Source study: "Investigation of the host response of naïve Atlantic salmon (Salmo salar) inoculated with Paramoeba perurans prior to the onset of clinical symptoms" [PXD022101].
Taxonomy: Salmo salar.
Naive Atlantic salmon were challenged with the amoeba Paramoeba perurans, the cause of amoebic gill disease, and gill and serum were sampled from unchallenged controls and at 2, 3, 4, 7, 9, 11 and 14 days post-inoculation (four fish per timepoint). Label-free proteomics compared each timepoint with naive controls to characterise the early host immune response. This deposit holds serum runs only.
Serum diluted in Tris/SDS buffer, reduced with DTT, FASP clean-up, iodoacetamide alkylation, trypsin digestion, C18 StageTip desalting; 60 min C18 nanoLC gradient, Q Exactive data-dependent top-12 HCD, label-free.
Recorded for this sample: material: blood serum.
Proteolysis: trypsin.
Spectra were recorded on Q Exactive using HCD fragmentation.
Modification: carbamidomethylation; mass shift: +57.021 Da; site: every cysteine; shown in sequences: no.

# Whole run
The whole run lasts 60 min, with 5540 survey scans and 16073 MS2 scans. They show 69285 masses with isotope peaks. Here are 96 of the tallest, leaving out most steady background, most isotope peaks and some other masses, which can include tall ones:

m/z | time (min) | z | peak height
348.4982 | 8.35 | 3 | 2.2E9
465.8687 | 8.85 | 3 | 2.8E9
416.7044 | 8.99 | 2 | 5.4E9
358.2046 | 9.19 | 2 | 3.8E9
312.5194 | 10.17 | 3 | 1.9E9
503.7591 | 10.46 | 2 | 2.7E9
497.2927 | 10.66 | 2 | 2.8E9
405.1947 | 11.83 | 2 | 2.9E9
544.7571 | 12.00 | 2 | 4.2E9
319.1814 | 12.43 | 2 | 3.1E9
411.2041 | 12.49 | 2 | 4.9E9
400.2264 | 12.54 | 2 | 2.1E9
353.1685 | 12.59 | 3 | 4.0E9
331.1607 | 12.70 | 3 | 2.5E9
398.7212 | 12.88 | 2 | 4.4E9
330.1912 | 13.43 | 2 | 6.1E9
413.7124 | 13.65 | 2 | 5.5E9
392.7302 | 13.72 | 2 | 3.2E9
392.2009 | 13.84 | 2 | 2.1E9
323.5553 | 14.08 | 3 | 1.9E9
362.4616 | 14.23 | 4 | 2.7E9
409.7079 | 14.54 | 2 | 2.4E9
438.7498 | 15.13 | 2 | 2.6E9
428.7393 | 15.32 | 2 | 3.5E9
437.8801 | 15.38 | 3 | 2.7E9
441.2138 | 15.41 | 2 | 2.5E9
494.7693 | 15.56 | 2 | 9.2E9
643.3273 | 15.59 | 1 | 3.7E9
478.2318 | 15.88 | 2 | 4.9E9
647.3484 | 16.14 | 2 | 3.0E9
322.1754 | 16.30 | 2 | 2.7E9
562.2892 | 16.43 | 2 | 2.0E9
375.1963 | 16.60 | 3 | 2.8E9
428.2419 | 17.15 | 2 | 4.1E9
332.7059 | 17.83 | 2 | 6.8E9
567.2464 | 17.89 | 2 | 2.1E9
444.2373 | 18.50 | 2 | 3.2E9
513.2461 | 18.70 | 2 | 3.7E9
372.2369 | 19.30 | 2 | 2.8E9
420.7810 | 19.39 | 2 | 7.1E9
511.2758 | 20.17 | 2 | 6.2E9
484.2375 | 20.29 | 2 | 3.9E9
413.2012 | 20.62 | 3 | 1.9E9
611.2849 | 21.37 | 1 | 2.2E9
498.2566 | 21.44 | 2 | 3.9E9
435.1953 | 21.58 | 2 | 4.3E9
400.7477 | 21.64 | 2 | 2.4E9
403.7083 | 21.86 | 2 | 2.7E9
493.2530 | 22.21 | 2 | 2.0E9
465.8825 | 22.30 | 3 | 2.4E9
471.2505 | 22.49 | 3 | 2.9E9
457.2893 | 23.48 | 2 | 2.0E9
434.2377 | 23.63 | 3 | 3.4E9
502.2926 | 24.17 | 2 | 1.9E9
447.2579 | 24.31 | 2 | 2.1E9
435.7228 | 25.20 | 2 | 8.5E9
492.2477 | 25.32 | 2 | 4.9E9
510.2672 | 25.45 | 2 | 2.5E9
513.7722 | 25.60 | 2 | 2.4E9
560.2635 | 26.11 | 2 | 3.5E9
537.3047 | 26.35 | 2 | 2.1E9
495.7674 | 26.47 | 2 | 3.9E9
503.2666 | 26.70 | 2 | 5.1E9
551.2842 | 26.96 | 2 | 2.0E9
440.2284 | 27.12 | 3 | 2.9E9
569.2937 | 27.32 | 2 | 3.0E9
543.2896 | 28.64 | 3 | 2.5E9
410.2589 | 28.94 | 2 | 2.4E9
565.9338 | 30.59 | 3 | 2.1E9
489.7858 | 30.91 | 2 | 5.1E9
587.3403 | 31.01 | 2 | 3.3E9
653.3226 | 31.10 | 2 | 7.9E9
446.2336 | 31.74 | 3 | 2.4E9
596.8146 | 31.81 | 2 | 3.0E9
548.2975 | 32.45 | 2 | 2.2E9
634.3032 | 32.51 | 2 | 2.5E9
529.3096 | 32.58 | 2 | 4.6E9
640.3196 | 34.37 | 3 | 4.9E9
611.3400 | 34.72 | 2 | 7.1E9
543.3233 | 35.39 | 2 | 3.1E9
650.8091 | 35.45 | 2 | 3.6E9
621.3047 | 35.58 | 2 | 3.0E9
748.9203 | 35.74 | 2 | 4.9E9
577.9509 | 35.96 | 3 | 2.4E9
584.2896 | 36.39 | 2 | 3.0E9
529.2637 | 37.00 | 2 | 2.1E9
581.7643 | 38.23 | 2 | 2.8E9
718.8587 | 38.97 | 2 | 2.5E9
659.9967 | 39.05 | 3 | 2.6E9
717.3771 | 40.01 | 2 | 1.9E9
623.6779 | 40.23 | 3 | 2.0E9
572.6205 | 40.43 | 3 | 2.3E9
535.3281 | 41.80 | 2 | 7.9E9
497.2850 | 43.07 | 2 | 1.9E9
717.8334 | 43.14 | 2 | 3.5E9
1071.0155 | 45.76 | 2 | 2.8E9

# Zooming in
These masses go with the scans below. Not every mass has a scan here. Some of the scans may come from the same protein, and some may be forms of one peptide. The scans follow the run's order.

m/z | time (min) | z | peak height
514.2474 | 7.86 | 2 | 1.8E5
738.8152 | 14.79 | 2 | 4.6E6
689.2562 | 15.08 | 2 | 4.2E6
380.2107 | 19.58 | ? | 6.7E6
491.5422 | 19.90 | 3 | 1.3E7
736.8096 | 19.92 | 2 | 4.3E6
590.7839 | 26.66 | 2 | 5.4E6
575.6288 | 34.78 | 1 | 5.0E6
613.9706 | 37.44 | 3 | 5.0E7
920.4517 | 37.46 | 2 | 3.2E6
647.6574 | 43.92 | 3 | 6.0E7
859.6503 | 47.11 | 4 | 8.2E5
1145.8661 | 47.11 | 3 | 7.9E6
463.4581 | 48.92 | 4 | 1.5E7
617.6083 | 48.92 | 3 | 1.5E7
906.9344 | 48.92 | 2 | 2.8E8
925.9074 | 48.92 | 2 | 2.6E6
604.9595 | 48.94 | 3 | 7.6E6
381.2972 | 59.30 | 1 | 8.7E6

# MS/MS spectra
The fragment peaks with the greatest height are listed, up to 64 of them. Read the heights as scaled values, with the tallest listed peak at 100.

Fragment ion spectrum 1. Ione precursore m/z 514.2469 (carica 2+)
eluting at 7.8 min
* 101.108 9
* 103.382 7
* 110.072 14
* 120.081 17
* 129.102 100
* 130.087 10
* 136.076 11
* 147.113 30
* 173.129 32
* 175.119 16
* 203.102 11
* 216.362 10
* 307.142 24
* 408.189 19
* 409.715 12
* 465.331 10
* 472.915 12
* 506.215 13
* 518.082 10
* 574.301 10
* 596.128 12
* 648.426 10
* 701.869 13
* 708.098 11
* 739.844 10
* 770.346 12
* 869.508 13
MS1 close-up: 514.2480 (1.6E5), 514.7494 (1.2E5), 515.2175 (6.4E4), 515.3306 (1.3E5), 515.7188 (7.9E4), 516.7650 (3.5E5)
Candidate: KENTFTCK [firm]
Source protein: a variant or close relative of LOW QUALITY PROTEIN: uncharacterized protein (LOC106601675, A0ABM3EK03)
Peak labels:
mz,ion
101.108,a1
120.081,immonium F
129.102,y1-18
130.087,y1-17
147.113,y1
307.142,y2
408.189,y3
770.346,y6

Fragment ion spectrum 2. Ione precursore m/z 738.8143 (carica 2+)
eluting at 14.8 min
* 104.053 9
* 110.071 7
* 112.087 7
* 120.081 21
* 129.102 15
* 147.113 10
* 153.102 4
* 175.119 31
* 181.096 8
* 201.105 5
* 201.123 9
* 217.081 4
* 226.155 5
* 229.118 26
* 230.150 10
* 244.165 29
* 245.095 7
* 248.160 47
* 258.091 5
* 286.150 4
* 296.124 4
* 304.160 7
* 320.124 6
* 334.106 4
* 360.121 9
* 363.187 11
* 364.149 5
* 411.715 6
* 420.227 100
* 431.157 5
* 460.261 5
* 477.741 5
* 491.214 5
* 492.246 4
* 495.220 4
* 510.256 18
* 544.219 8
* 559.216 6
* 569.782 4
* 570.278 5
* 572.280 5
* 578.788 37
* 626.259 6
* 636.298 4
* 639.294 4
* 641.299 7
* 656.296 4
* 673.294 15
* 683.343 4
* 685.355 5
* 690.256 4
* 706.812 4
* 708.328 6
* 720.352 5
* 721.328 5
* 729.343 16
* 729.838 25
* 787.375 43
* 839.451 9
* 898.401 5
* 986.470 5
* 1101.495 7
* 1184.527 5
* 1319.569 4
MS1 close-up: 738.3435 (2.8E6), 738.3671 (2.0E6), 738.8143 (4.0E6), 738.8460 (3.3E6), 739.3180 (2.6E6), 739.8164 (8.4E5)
Candidate: MPM(ox)DAQPCTGQPK [fair] / M(ox)PMDAQPCTGQPK [speculative]
Source protein: Protein AMBP (AMBP, B5XD04)
Peak labels for the first candidate:
mz,ion
104.053,immonium M
129.102,y1-18
147.113,y1
201.105,a2
226.155,y2-18
244.165,y2
626.259,b6-64
641.299,y12-64(2+)
673.294,y12(2+)
690.256,b6
706.812,precursor-64(2+)
787.375,y7
898.401,y8-17
986.470,y9
1101.495,y10
1184.527,y11-64

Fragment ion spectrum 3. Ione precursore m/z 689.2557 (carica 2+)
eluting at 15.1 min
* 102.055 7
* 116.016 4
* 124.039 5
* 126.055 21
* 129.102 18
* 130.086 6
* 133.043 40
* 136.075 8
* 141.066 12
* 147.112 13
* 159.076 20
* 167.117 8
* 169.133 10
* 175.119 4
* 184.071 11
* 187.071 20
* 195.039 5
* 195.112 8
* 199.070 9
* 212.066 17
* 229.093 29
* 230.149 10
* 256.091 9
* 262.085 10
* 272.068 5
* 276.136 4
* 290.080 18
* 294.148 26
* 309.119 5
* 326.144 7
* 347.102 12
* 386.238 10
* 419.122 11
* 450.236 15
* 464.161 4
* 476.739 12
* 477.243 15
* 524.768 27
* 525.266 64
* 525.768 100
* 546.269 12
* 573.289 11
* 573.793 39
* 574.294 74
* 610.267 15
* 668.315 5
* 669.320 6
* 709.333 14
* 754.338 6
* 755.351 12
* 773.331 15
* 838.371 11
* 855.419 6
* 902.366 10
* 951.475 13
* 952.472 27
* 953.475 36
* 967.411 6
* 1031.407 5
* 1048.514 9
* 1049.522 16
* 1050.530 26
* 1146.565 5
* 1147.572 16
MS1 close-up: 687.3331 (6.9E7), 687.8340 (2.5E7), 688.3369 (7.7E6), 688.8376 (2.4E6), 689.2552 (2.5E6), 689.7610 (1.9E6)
Candidate: GECEEYCGVM(ox)K [good]
Source protein: Protein AMBP (AMBP, B5XD04)
Peak labels:
mz,ion
102.055,immonium E
129.102,y1-18
130.086,y1-17
133.043,immonium C(cam)
136.075,immonium Y
147.112,y1
159.076,a2
187.071,b2
230.149,y2-64
276.136,y2-18
294.148,y2
347.102,b3
386.238,y4-64
450.236,y4
546.269,y5-64
610.267,y5
709.333,y6-64
773.331,y6
838.371,y7-64
902.366,y7
967.411,y8-64
1031.407,y8

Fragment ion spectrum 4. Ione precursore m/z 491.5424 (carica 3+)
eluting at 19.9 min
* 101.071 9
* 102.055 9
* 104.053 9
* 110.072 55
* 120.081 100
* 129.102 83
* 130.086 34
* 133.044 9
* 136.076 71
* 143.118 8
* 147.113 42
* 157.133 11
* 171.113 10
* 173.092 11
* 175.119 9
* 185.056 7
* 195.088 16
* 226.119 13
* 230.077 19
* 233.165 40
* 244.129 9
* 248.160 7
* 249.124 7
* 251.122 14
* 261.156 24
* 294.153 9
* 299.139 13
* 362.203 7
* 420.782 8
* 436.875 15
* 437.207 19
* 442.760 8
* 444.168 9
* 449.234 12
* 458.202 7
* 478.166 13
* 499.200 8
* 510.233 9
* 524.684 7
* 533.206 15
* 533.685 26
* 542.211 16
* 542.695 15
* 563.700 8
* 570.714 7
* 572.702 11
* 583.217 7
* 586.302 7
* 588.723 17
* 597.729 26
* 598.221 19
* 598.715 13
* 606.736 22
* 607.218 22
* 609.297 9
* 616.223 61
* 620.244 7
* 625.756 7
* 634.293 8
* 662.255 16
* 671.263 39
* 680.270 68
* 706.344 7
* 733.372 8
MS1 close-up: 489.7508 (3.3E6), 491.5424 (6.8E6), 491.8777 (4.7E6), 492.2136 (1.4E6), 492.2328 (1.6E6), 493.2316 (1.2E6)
Candidate: IFECAVEHSAGSK and a calcium ion in place of two protons (+37.947 Da), position not fixed by the fragments [good]
Source protein: LOW QUALITY PROTEIN: uncharacterized protein (LOC106601675, A0ABM3EK03)
Peak labels:
mz,ion
102.055,immonium E
110.072,immonium H
120.081,immonium F
129.102,y1-18
130.086,y1-17
133.044,immonium C(cam)
143.118,internal AV-28
147.113,y1
171.113,internal AV
173.092,y4-17(2+)
233.165,a2
261.156,b2
362.203,y4
449.234,y5
533.206,y10-18(2+)
542.211,y10(2+)
586.302,y6
597.729,y11-18(2+)
598.221,y11-17(2+)
606.736,y11(2+)
620.244,b11(2+)
671.263,y12-18(2+)
680.270,y12(2+)

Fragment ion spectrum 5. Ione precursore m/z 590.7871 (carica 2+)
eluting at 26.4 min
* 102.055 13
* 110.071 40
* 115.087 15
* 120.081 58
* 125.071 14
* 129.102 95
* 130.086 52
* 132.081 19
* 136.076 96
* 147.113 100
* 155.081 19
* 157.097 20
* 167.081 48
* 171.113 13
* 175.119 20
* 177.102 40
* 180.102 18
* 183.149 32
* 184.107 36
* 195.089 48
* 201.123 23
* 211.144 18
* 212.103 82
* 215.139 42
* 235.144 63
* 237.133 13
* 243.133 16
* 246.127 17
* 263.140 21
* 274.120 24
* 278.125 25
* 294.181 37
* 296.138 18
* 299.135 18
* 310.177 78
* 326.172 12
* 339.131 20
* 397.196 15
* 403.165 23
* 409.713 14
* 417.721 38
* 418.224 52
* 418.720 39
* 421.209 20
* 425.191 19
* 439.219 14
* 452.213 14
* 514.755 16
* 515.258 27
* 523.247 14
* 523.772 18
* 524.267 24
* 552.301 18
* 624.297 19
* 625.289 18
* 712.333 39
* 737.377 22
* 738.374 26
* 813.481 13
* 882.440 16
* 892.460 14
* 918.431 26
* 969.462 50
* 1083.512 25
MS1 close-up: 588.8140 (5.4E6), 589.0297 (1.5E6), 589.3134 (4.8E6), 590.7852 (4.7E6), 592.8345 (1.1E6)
Candidate: PNSGLCLEYK [firm]
Source protein: Protein AMBP (AMBP, B5XD04)
Peak labels:
mz,ion
102.055,immonium E
129.102,y1-18
130.086,y1-17
136.076,immonium Y
147.113,y1
184.107,a2
212.103,b2
299.135,b3
310.177,y2
339.131,b4-17
403.165,internal CLE
421.209,y3-18
439.219,y3
452.213,b5-17
552.301,y4
712.333,y5
882.440,y7
969.462,y8
1083.512,y9

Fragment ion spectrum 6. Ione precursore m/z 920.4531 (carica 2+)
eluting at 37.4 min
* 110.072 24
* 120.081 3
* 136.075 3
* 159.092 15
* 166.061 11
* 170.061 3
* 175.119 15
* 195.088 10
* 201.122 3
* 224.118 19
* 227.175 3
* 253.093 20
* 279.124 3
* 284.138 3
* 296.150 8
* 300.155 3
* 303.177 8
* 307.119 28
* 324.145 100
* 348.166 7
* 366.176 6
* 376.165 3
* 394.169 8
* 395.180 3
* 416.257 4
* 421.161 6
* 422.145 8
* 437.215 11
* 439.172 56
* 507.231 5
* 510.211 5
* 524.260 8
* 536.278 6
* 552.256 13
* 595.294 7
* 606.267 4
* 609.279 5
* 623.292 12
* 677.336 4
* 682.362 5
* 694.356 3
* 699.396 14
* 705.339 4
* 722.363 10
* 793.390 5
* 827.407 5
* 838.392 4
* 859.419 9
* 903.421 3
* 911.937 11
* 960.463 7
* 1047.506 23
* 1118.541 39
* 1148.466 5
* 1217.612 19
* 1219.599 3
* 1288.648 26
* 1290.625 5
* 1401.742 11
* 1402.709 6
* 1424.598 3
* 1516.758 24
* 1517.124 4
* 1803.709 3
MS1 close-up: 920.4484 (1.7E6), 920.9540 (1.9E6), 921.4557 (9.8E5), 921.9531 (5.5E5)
Candidate: WHDIAVASTCPWIQR [firm]
Source protein: Protein AMBP (AMBP, B5XD04)
Peak labels:
mz,ion
110.072,immonium H
159.092,immonium W
175.119,y1
253.093,internal HD
284.138,internal PW
296.150,a2
300.155,internal DIA
303.177,y2
324.145,b2
366.176,internal HDI
416.257,y3
421.161,b3-18
437.215,internal HDIA
439.172,b3
524.260,y8(2+)
552.256,b4
595.294,a5
623.292,b5
682.362,y5-17
699.396,y5
722.363,b6
793.390,b7
827.407,y14(2+)
859.419,y6
911.937,precursor-17(2+)
960.463,y7
1047.506,y8
1118.541,y9
1217.612,y10
1288.648,y11
1401.742,y12
1516.758,y13

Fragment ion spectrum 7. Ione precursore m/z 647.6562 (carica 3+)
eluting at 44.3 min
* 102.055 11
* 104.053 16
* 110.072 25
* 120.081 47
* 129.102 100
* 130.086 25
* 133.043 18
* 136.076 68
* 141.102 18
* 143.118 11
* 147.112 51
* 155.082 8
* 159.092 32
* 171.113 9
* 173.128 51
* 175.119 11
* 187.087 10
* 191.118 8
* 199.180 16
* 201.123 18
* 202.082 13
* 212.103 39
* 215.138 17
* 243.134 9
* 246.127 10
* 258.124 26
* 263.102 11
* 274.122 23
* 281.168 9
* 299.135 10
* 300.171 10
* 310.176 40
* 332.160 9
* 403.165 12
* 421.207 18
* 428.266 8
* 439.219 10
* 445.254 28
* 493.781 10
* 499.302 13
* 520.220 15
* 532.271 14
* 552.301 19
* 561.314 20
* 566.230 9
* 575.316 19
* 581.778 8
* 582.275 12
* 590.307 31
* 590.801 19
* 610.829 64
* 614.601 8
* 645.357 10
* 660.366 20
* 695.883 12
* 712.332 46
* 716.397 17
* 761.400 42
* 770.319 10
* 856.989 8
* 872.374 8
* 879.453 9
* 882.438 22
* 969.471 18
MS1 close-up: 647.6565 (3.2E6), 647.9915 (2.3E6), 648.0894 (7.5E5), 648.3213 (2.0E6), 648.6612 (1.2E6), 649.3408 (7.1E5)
Against scan 5, this peptide measures about 760.39 Da heavier. The peaks in common include scan 5's y1, y2, y3, y4, y5, y7 and y8.
Candidate: KIWAFDPNSGLCLEYK [firm]
Source protein: Protein AMBP (AMBP, B5XD04)
Peak labels:
mz,ion
102.055,immonium E
120.081,immonium F
129.102,y1-18
130.086,y1-17
133.043,immonium C(cam)
136.076,immonium Y
147.112,y1
159.092,immonium W
299.135,internal PNS
310.176,y2
403.165,internal CLE
421.207,y3-18
428.266,b3
439.219,y3
499.302,b4
520.220,internal WAFD
552.301,y4
566.230,internal CLEY
581.778,y10-18(2+)
582.275,y10-17(2+)
712.332,y5
761.400,b6
882.438,y7
969.471,y8

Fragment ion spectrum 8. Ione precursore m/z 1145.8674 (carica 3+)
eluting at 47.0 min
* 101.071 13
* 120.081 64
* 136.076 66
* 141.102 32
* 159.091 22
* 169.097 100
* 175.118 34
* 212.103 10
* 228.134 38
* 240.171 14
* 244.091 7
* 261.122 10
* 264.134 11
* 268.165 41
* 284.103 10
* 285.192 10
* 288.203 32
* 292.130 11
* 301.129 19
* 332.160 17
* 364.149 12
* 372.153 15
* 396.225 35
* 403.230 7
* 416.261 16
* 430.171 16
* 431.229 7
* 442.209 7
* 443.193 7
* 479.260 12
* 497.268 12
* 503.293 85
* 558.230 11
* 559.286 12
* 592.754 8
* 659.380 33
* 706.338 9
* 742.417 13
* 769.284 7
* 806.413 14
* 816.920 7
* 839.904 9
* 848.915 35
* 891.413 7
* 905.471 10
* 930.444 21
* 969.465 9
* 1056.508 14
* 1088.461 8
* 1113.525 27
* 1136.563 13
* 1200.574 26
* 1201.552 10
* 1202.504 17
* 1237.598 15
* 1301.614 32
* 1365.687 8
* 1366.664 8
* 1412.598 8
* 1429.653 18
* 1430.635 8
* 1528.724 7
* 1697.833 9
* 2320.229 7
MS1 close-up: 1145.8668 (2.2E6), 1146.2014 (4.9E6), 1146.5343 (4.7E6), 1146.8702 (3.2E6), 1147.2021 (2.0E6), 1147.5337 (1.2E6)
Candidate: WNEQGGNSLTDFVQYPAVQTSGSYM(ox)GVSQLR [firm]
Source protein: LOW QUALITY PROTEIN: uncharacterized protein (LOC106601675, A0ABM3EK03)
Peak labels:
mz,ion
101.071,immonium Q
120.081,immonium F
136.076,immonium Y
141.102,internal PA-28
159.091,immonium W
169.097,internal PA
175.118,y1
228.134,internal VQ
244.091,internal NE
261.122,internal YP
264.134,internal QY-28
268.165,internal PAV
284.103,b2-17
288.203,y2
292.130,internal QY
301.129,b2
332.160,internal YPA
364.149,internal TDF
372.153,internal NEQ
396.225,internal PAVQ
416.261,y3
430.171,b3
431.229,internal YPAV
497.268,internal PAVQT
503.293,y4
558.230,b4
659.380,y6
706.338,y13-18(2+)
742.417,y7-64
769.284,b7-17
806.413,y7
816.920,y16-64(2+)
839.904,y16-18(2+)
848.915,y16(2+)
930.444,y17(2+)
969.465,y8
1056.508,y9
1113.525,y10
1136.563,y11-64
1200.574,y11
1202.504,b11
1301.614,y12
1429.653,y13
1430.635,b13-18
1528.724,y14

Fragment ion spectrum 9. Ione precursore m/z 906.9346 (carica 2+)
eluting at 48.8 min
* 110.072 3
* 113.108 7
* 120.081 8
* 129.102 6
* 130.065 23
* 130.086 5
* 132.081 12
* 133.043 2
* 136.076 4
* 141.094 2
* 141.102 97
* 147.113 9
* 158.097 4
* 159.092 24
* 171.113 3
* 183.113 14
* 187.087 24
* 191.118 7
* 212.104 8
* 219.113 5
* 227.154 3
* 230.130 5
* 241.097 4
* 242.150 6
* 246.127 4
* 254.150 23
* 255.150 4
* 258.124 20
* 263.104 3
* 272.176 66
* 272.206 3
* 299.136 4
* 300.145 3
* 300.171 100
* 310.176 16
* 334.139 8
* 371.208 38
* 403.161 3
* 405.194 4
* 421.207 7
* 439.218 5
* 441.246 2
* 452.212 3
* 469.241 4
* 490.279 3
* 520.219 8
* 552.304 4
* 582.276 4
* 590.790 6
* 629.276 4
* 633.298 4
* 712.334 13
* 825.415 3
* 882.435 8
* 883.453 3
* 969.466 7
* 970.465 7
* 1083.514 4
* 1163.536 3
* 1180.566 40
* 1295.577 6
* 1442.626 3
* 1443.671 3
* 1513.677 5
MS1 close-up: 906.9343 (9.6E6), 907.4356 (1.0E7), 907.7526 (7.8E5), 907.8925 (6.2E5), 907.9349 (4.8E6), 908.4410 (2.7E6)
Against scan 7, this peptide measures about 128.09 Da lighter. Shared peaks include scan 7's y1, y2, y3, y4, y5, y7 and y8. Shifted by that mass: scan 7's b3 to 300.171 (b2 here), b4 to 371.208 (b3 here), b6 to 633.298 (b5 here).
Candidate: IWAFDPNSGLCLEYK [firm]
Source protein: Protein AMBP (AMBP, B5XD04)
Peak labels:
mz,ion
120.081,immonium F
129.102,y1-18
130.086,y1-17
133.043,immonium C(cam)
136.076,immonium Y
147.113,y1
159.092,immonium W
171.113,internal GL
191.118,internal AF-28
212.104,internal PN
219.113,internal AF
230.130,internal WA-28
258.124,internal WA
263.104,internal FD
272.176,a2
299.136,internal PNS
300.171,b2
310.176,y2
334.139,internal AFD
371.208,b3
403.161,internal CLE
405.194,internal WAF
421.207,y3-18
439.218,y3
469.241,internal PNSGL
520.219,internal WAFD
552.304,y4
582.276,y10-17(2+)
590.790,y10(2+)
633.298,b5
712.334,y5
825.415,y6
882.435,y7
969.466,y8
970.465,y8 isotope
1083.514,y9
1163.536,y10-17
1180.566,y10
1295.577,y11
1513.677,y13

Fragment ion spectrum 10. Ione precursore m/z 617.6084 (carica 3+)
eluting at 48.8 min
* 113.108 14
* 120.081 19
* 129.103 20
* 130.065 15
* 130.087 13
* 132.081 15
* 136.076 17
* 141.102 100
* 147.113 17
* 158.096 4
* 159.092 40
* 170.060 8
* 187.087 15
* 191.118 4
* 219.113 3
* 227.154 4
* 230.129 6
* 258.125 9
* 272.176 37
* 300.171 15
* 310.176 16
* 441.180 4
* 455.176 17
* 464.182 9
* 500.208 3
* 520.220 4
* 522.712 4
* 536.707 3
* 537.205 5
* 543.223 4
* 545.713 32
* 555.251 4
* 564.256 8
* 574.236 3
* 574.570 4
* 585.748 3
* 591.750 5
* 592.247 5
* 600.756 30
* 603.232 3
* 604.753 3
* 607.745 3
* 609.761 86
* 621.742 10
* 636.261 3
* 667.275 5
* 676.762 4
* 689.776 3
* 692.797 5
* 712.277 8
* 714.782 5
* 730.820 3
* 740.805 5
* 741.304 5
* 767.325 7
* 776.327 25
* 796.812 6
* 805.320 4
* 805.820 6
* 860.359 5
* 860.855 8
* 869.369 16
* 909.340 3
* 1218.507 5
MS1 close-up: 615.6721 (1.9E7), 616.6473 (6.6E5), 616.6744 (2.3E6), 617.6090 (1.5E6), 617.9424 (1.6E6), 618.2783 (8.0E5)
Relative to scan 9, this peptide measures about 37.95 Da heavier. Recurring here: scan 9's b2, y1 and y2. Shifted by that mass, divided by the ion's charge: that scan's y10 to 1218.507, y10(2+) to 609.761.
Candidate: IWAFDPNSGLCLEYK with a calcium ion in place of two protons (+37.947 Da) (unlocalised) [good]
Source protein: Protein AMBP (AMBP, B5XD04)
Peak labels:
mz,ion
120.081,immonium F
129.103,y1-18
130.087,y1-17
136.076,immonium Y
147.113,y1
159.092,immonium W
191.118,internal AF-28
219.113,internal AF
230.129,internal WA-28
258.125,internal WA
272.176,a2
300.171,b2
310.176,y2
520.220,internal WAFD
600.756,y10-18(2+)
609.761,y10(2+)
667.275,y11(2+)
740.805,y12(2+)
741.304,y12(2+) isotope
767.325,y13-18(2+)
776.327,y13(2+)
860.359,y14-18(2+)
860.855,y14-17(2+)
869.369,y14(2+)
1218.507,y10

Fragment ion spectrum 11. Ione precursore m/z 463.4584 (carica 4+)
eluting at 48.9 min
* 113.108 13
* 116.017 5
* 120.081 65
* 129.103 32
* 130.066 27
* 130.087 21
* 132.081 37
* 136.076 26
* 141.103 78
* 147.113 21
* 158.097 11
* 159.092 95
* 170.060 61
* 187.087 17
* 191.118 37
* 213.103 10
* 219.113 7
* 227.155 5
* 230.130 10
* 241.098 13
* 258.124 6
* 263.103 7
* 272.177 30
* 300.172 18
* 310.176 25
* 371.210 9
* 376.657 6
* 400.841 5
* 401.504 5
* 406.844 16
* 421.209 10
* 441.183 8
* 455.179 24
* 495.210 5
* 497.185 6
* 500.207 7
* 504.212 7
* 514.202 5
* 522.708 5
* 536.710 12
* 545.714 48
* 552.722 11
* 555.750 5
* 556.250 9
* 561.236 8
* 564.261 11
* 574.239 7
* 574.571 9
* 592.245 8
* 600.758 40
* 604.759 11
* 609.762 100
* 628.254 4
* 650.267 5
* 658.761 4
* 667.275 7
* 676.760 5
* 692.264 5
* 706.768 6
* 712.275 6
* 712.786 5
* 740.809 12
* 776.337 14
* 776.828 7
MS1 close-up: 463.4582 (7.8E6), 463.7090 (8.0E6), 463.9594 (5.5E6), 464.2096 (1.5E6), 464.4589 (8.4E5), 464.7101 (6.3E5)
The same neutral mass as scan 10, in a different charge state and at about the same time. Shared peaks include that scan's b2, y1, y2, y10(2+), y11(2+), y12(2+) and y13(2+).
Candidate: IWAFDPNSGLCLEYK with a calcium ion in place of two protons (+37.947 Da) (unlocalised) [good]
Source protein: Protein AMBP (AMBP, B5XD04)
Peak labels:
mz,ion
120.081,immonium F
129.103,y1-18
130.087,y1-17
136.076,immonium Y
147.113,y1
159.092,immonium W
191.118,internal AF-28
219.113,internal AF
230.130,internal WA-28
258.124,internal WA
263.103,internal FD
272.177,a2
300.172,b2
310.176,y2
371.210,b3
495.210,y8-18(2+)
504.212,y8(2+)
552.722,y9-17(2+)
561.236,y9(2+)
600.758,y10-18(2+)
609.762,y10(2+)
658.761,y11-17(2+)
667.275,y11(2+)
740.809,y12(2+)
776.337,y13(2+)

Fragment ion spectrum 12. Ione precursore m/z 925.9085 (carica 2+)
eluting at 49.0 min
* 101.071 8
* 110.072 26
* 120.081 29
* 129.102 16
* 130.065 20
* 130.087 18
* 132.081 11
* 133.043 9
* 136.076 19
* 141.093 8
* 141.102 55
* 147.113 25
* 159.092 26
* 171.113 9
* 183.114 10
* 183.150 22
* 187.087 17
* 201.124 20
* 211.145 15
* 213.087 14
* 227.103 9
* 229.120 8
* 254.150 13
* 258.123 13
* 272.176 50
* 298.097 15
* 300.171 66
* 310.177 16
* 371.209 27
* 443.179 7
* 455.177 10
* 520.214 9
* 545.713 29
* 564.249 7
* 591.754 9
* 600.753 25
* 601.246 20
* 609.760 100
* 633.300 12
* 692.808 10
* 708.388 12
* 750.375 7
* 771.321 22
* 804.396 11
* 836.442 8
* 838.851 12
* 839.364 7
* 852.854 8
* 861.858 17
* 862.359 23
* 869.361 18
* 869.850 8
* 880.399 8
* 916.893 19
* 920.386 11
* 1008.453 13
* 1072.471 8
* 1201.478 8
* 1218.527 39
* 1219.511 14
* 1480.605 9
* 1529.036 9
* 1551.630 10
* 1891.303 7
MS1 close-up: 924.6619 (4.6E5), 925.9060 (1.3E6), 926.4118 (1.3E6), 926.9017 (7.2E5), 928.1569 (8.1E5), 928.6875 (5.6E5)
The same neutral mass as scan 10, in a different charge state and at about the same time. Recurring here: scan 10's b2, y1, y2, y10, y10(2+) and y14(2+).
Candidate: IWAFDPNSGLCLEYK, carrying a calcium ion in place of two protons (+37.947 Da) at an undetermined site [good]
Source protein: Protein AMBP (AMBP, B5XD04)
Peak labels:
mz,ion
120.081,immonium F
129.102,y1-18
130.087,y1-17
133.043,immonium C(cam)
136.076,immonium Y
147.113,y1
159.092,immonium W
171.113,internal GL
213.087,internal DP
258.123,internal WA
272.176,a2
300.171,b2
310.177,y2
371.209,b3
600.753,y10-18(2+)
601.246,y10-17(2+)
609.760,y10(2+)
633.300,b5
869.361,y14(2+)
916.893,precursor-18(2+)
920.386,y7
1201.478,y10-17
1218.527,y10
1480.605,y12
1551.630,y13

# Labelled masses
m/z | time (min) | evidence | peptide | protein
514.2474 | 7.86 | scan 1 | KENTFTCK | a variant or close relative of LOW QUALITY PROTEIN: uncharacterized protein (A0ABM3EK03)
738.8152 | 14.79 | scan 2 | MPM(ox)DAQPCTGQPK (site uncertain) | AMBP
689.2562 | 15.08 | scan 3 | GECEEYCGVM(ox)K | AMBP
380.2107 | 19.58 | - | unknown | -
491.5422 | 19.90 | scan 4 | IFECAVEHSAGSK with a calcium ion in place of two protons (+37.947 Da); the site is not settled | LOW QUALITY PROTEIN: uncharacterized protein (A0ABM3EK03)
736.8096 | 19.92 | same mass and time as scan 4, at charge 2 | IFECAVEHSAGSK with a calcium ion in place of two protons (+37.947 Da); the site is not settled | LOW QUALITY PROTEIN: uncharacterized protein (A0ABM3EK03)
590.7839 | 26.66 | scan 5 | PNSGLCLEYK | AMBP
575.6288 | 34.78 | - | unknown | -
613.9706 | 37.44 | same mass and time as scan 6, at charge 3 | WHDIAVASTCPWIQR | AMBP
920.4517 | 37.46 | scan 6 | WHDIAVASTCPWIQR | AMBP
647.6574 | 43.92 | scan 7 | KIWAFDPNSGLCLEYK | AMBP
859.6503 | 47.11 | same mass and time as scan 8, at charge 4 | WNEQGGNSLTDFVQYPAVQTSGSYM(ox)GVSQLR | LOW QUALITY PROTEIN: uncharacterized protein (A0ABM3EK03)
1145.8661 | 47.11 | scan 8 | WNEQGGNSLTDFVQYPAVQTSGSYM(ox)GVSQLR | LOW QUALITY PROTEIN: uncharacterized protein (A0ABM3EK03)
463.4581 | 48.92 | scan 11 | IWAFDPNSGLCLEYK with a calcium ion in place of two protons (+37.947 Da); the site is not settled | AMBP
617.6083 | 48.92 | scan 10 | IWAFDPNSGLCLEYK with a calcium ion in place of two protons (+37.947 Da); the site is not settled | AMBP
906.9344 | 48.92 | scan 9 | IWAFDPNSGLCLEYK | AMBP
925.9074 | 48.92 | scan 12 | IWAFDPNSGLCLEYK + a calcium ion in place of two protons (+37.947 Da) (site open) | AMBP
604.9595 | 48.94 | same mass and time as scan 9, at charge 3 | IWAFDPNSGLCLEYK | AMBP
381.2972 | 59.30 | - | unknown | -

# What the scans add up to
- Scans 1, 4 and 8: 3 peptides of LOW QUALITY PROTEIN: uncharacterized protein (LOC106601675, A0ABM3EK03) or of its close relatives.
- Scans 2, 3, 5, 6, 7, 9, 10, 11 and 12: 6 peptides of Protein AMBP (AMBP, B5XD04). These scans cover residues 43-57, 295-322 and 337-347 of its 357 residues.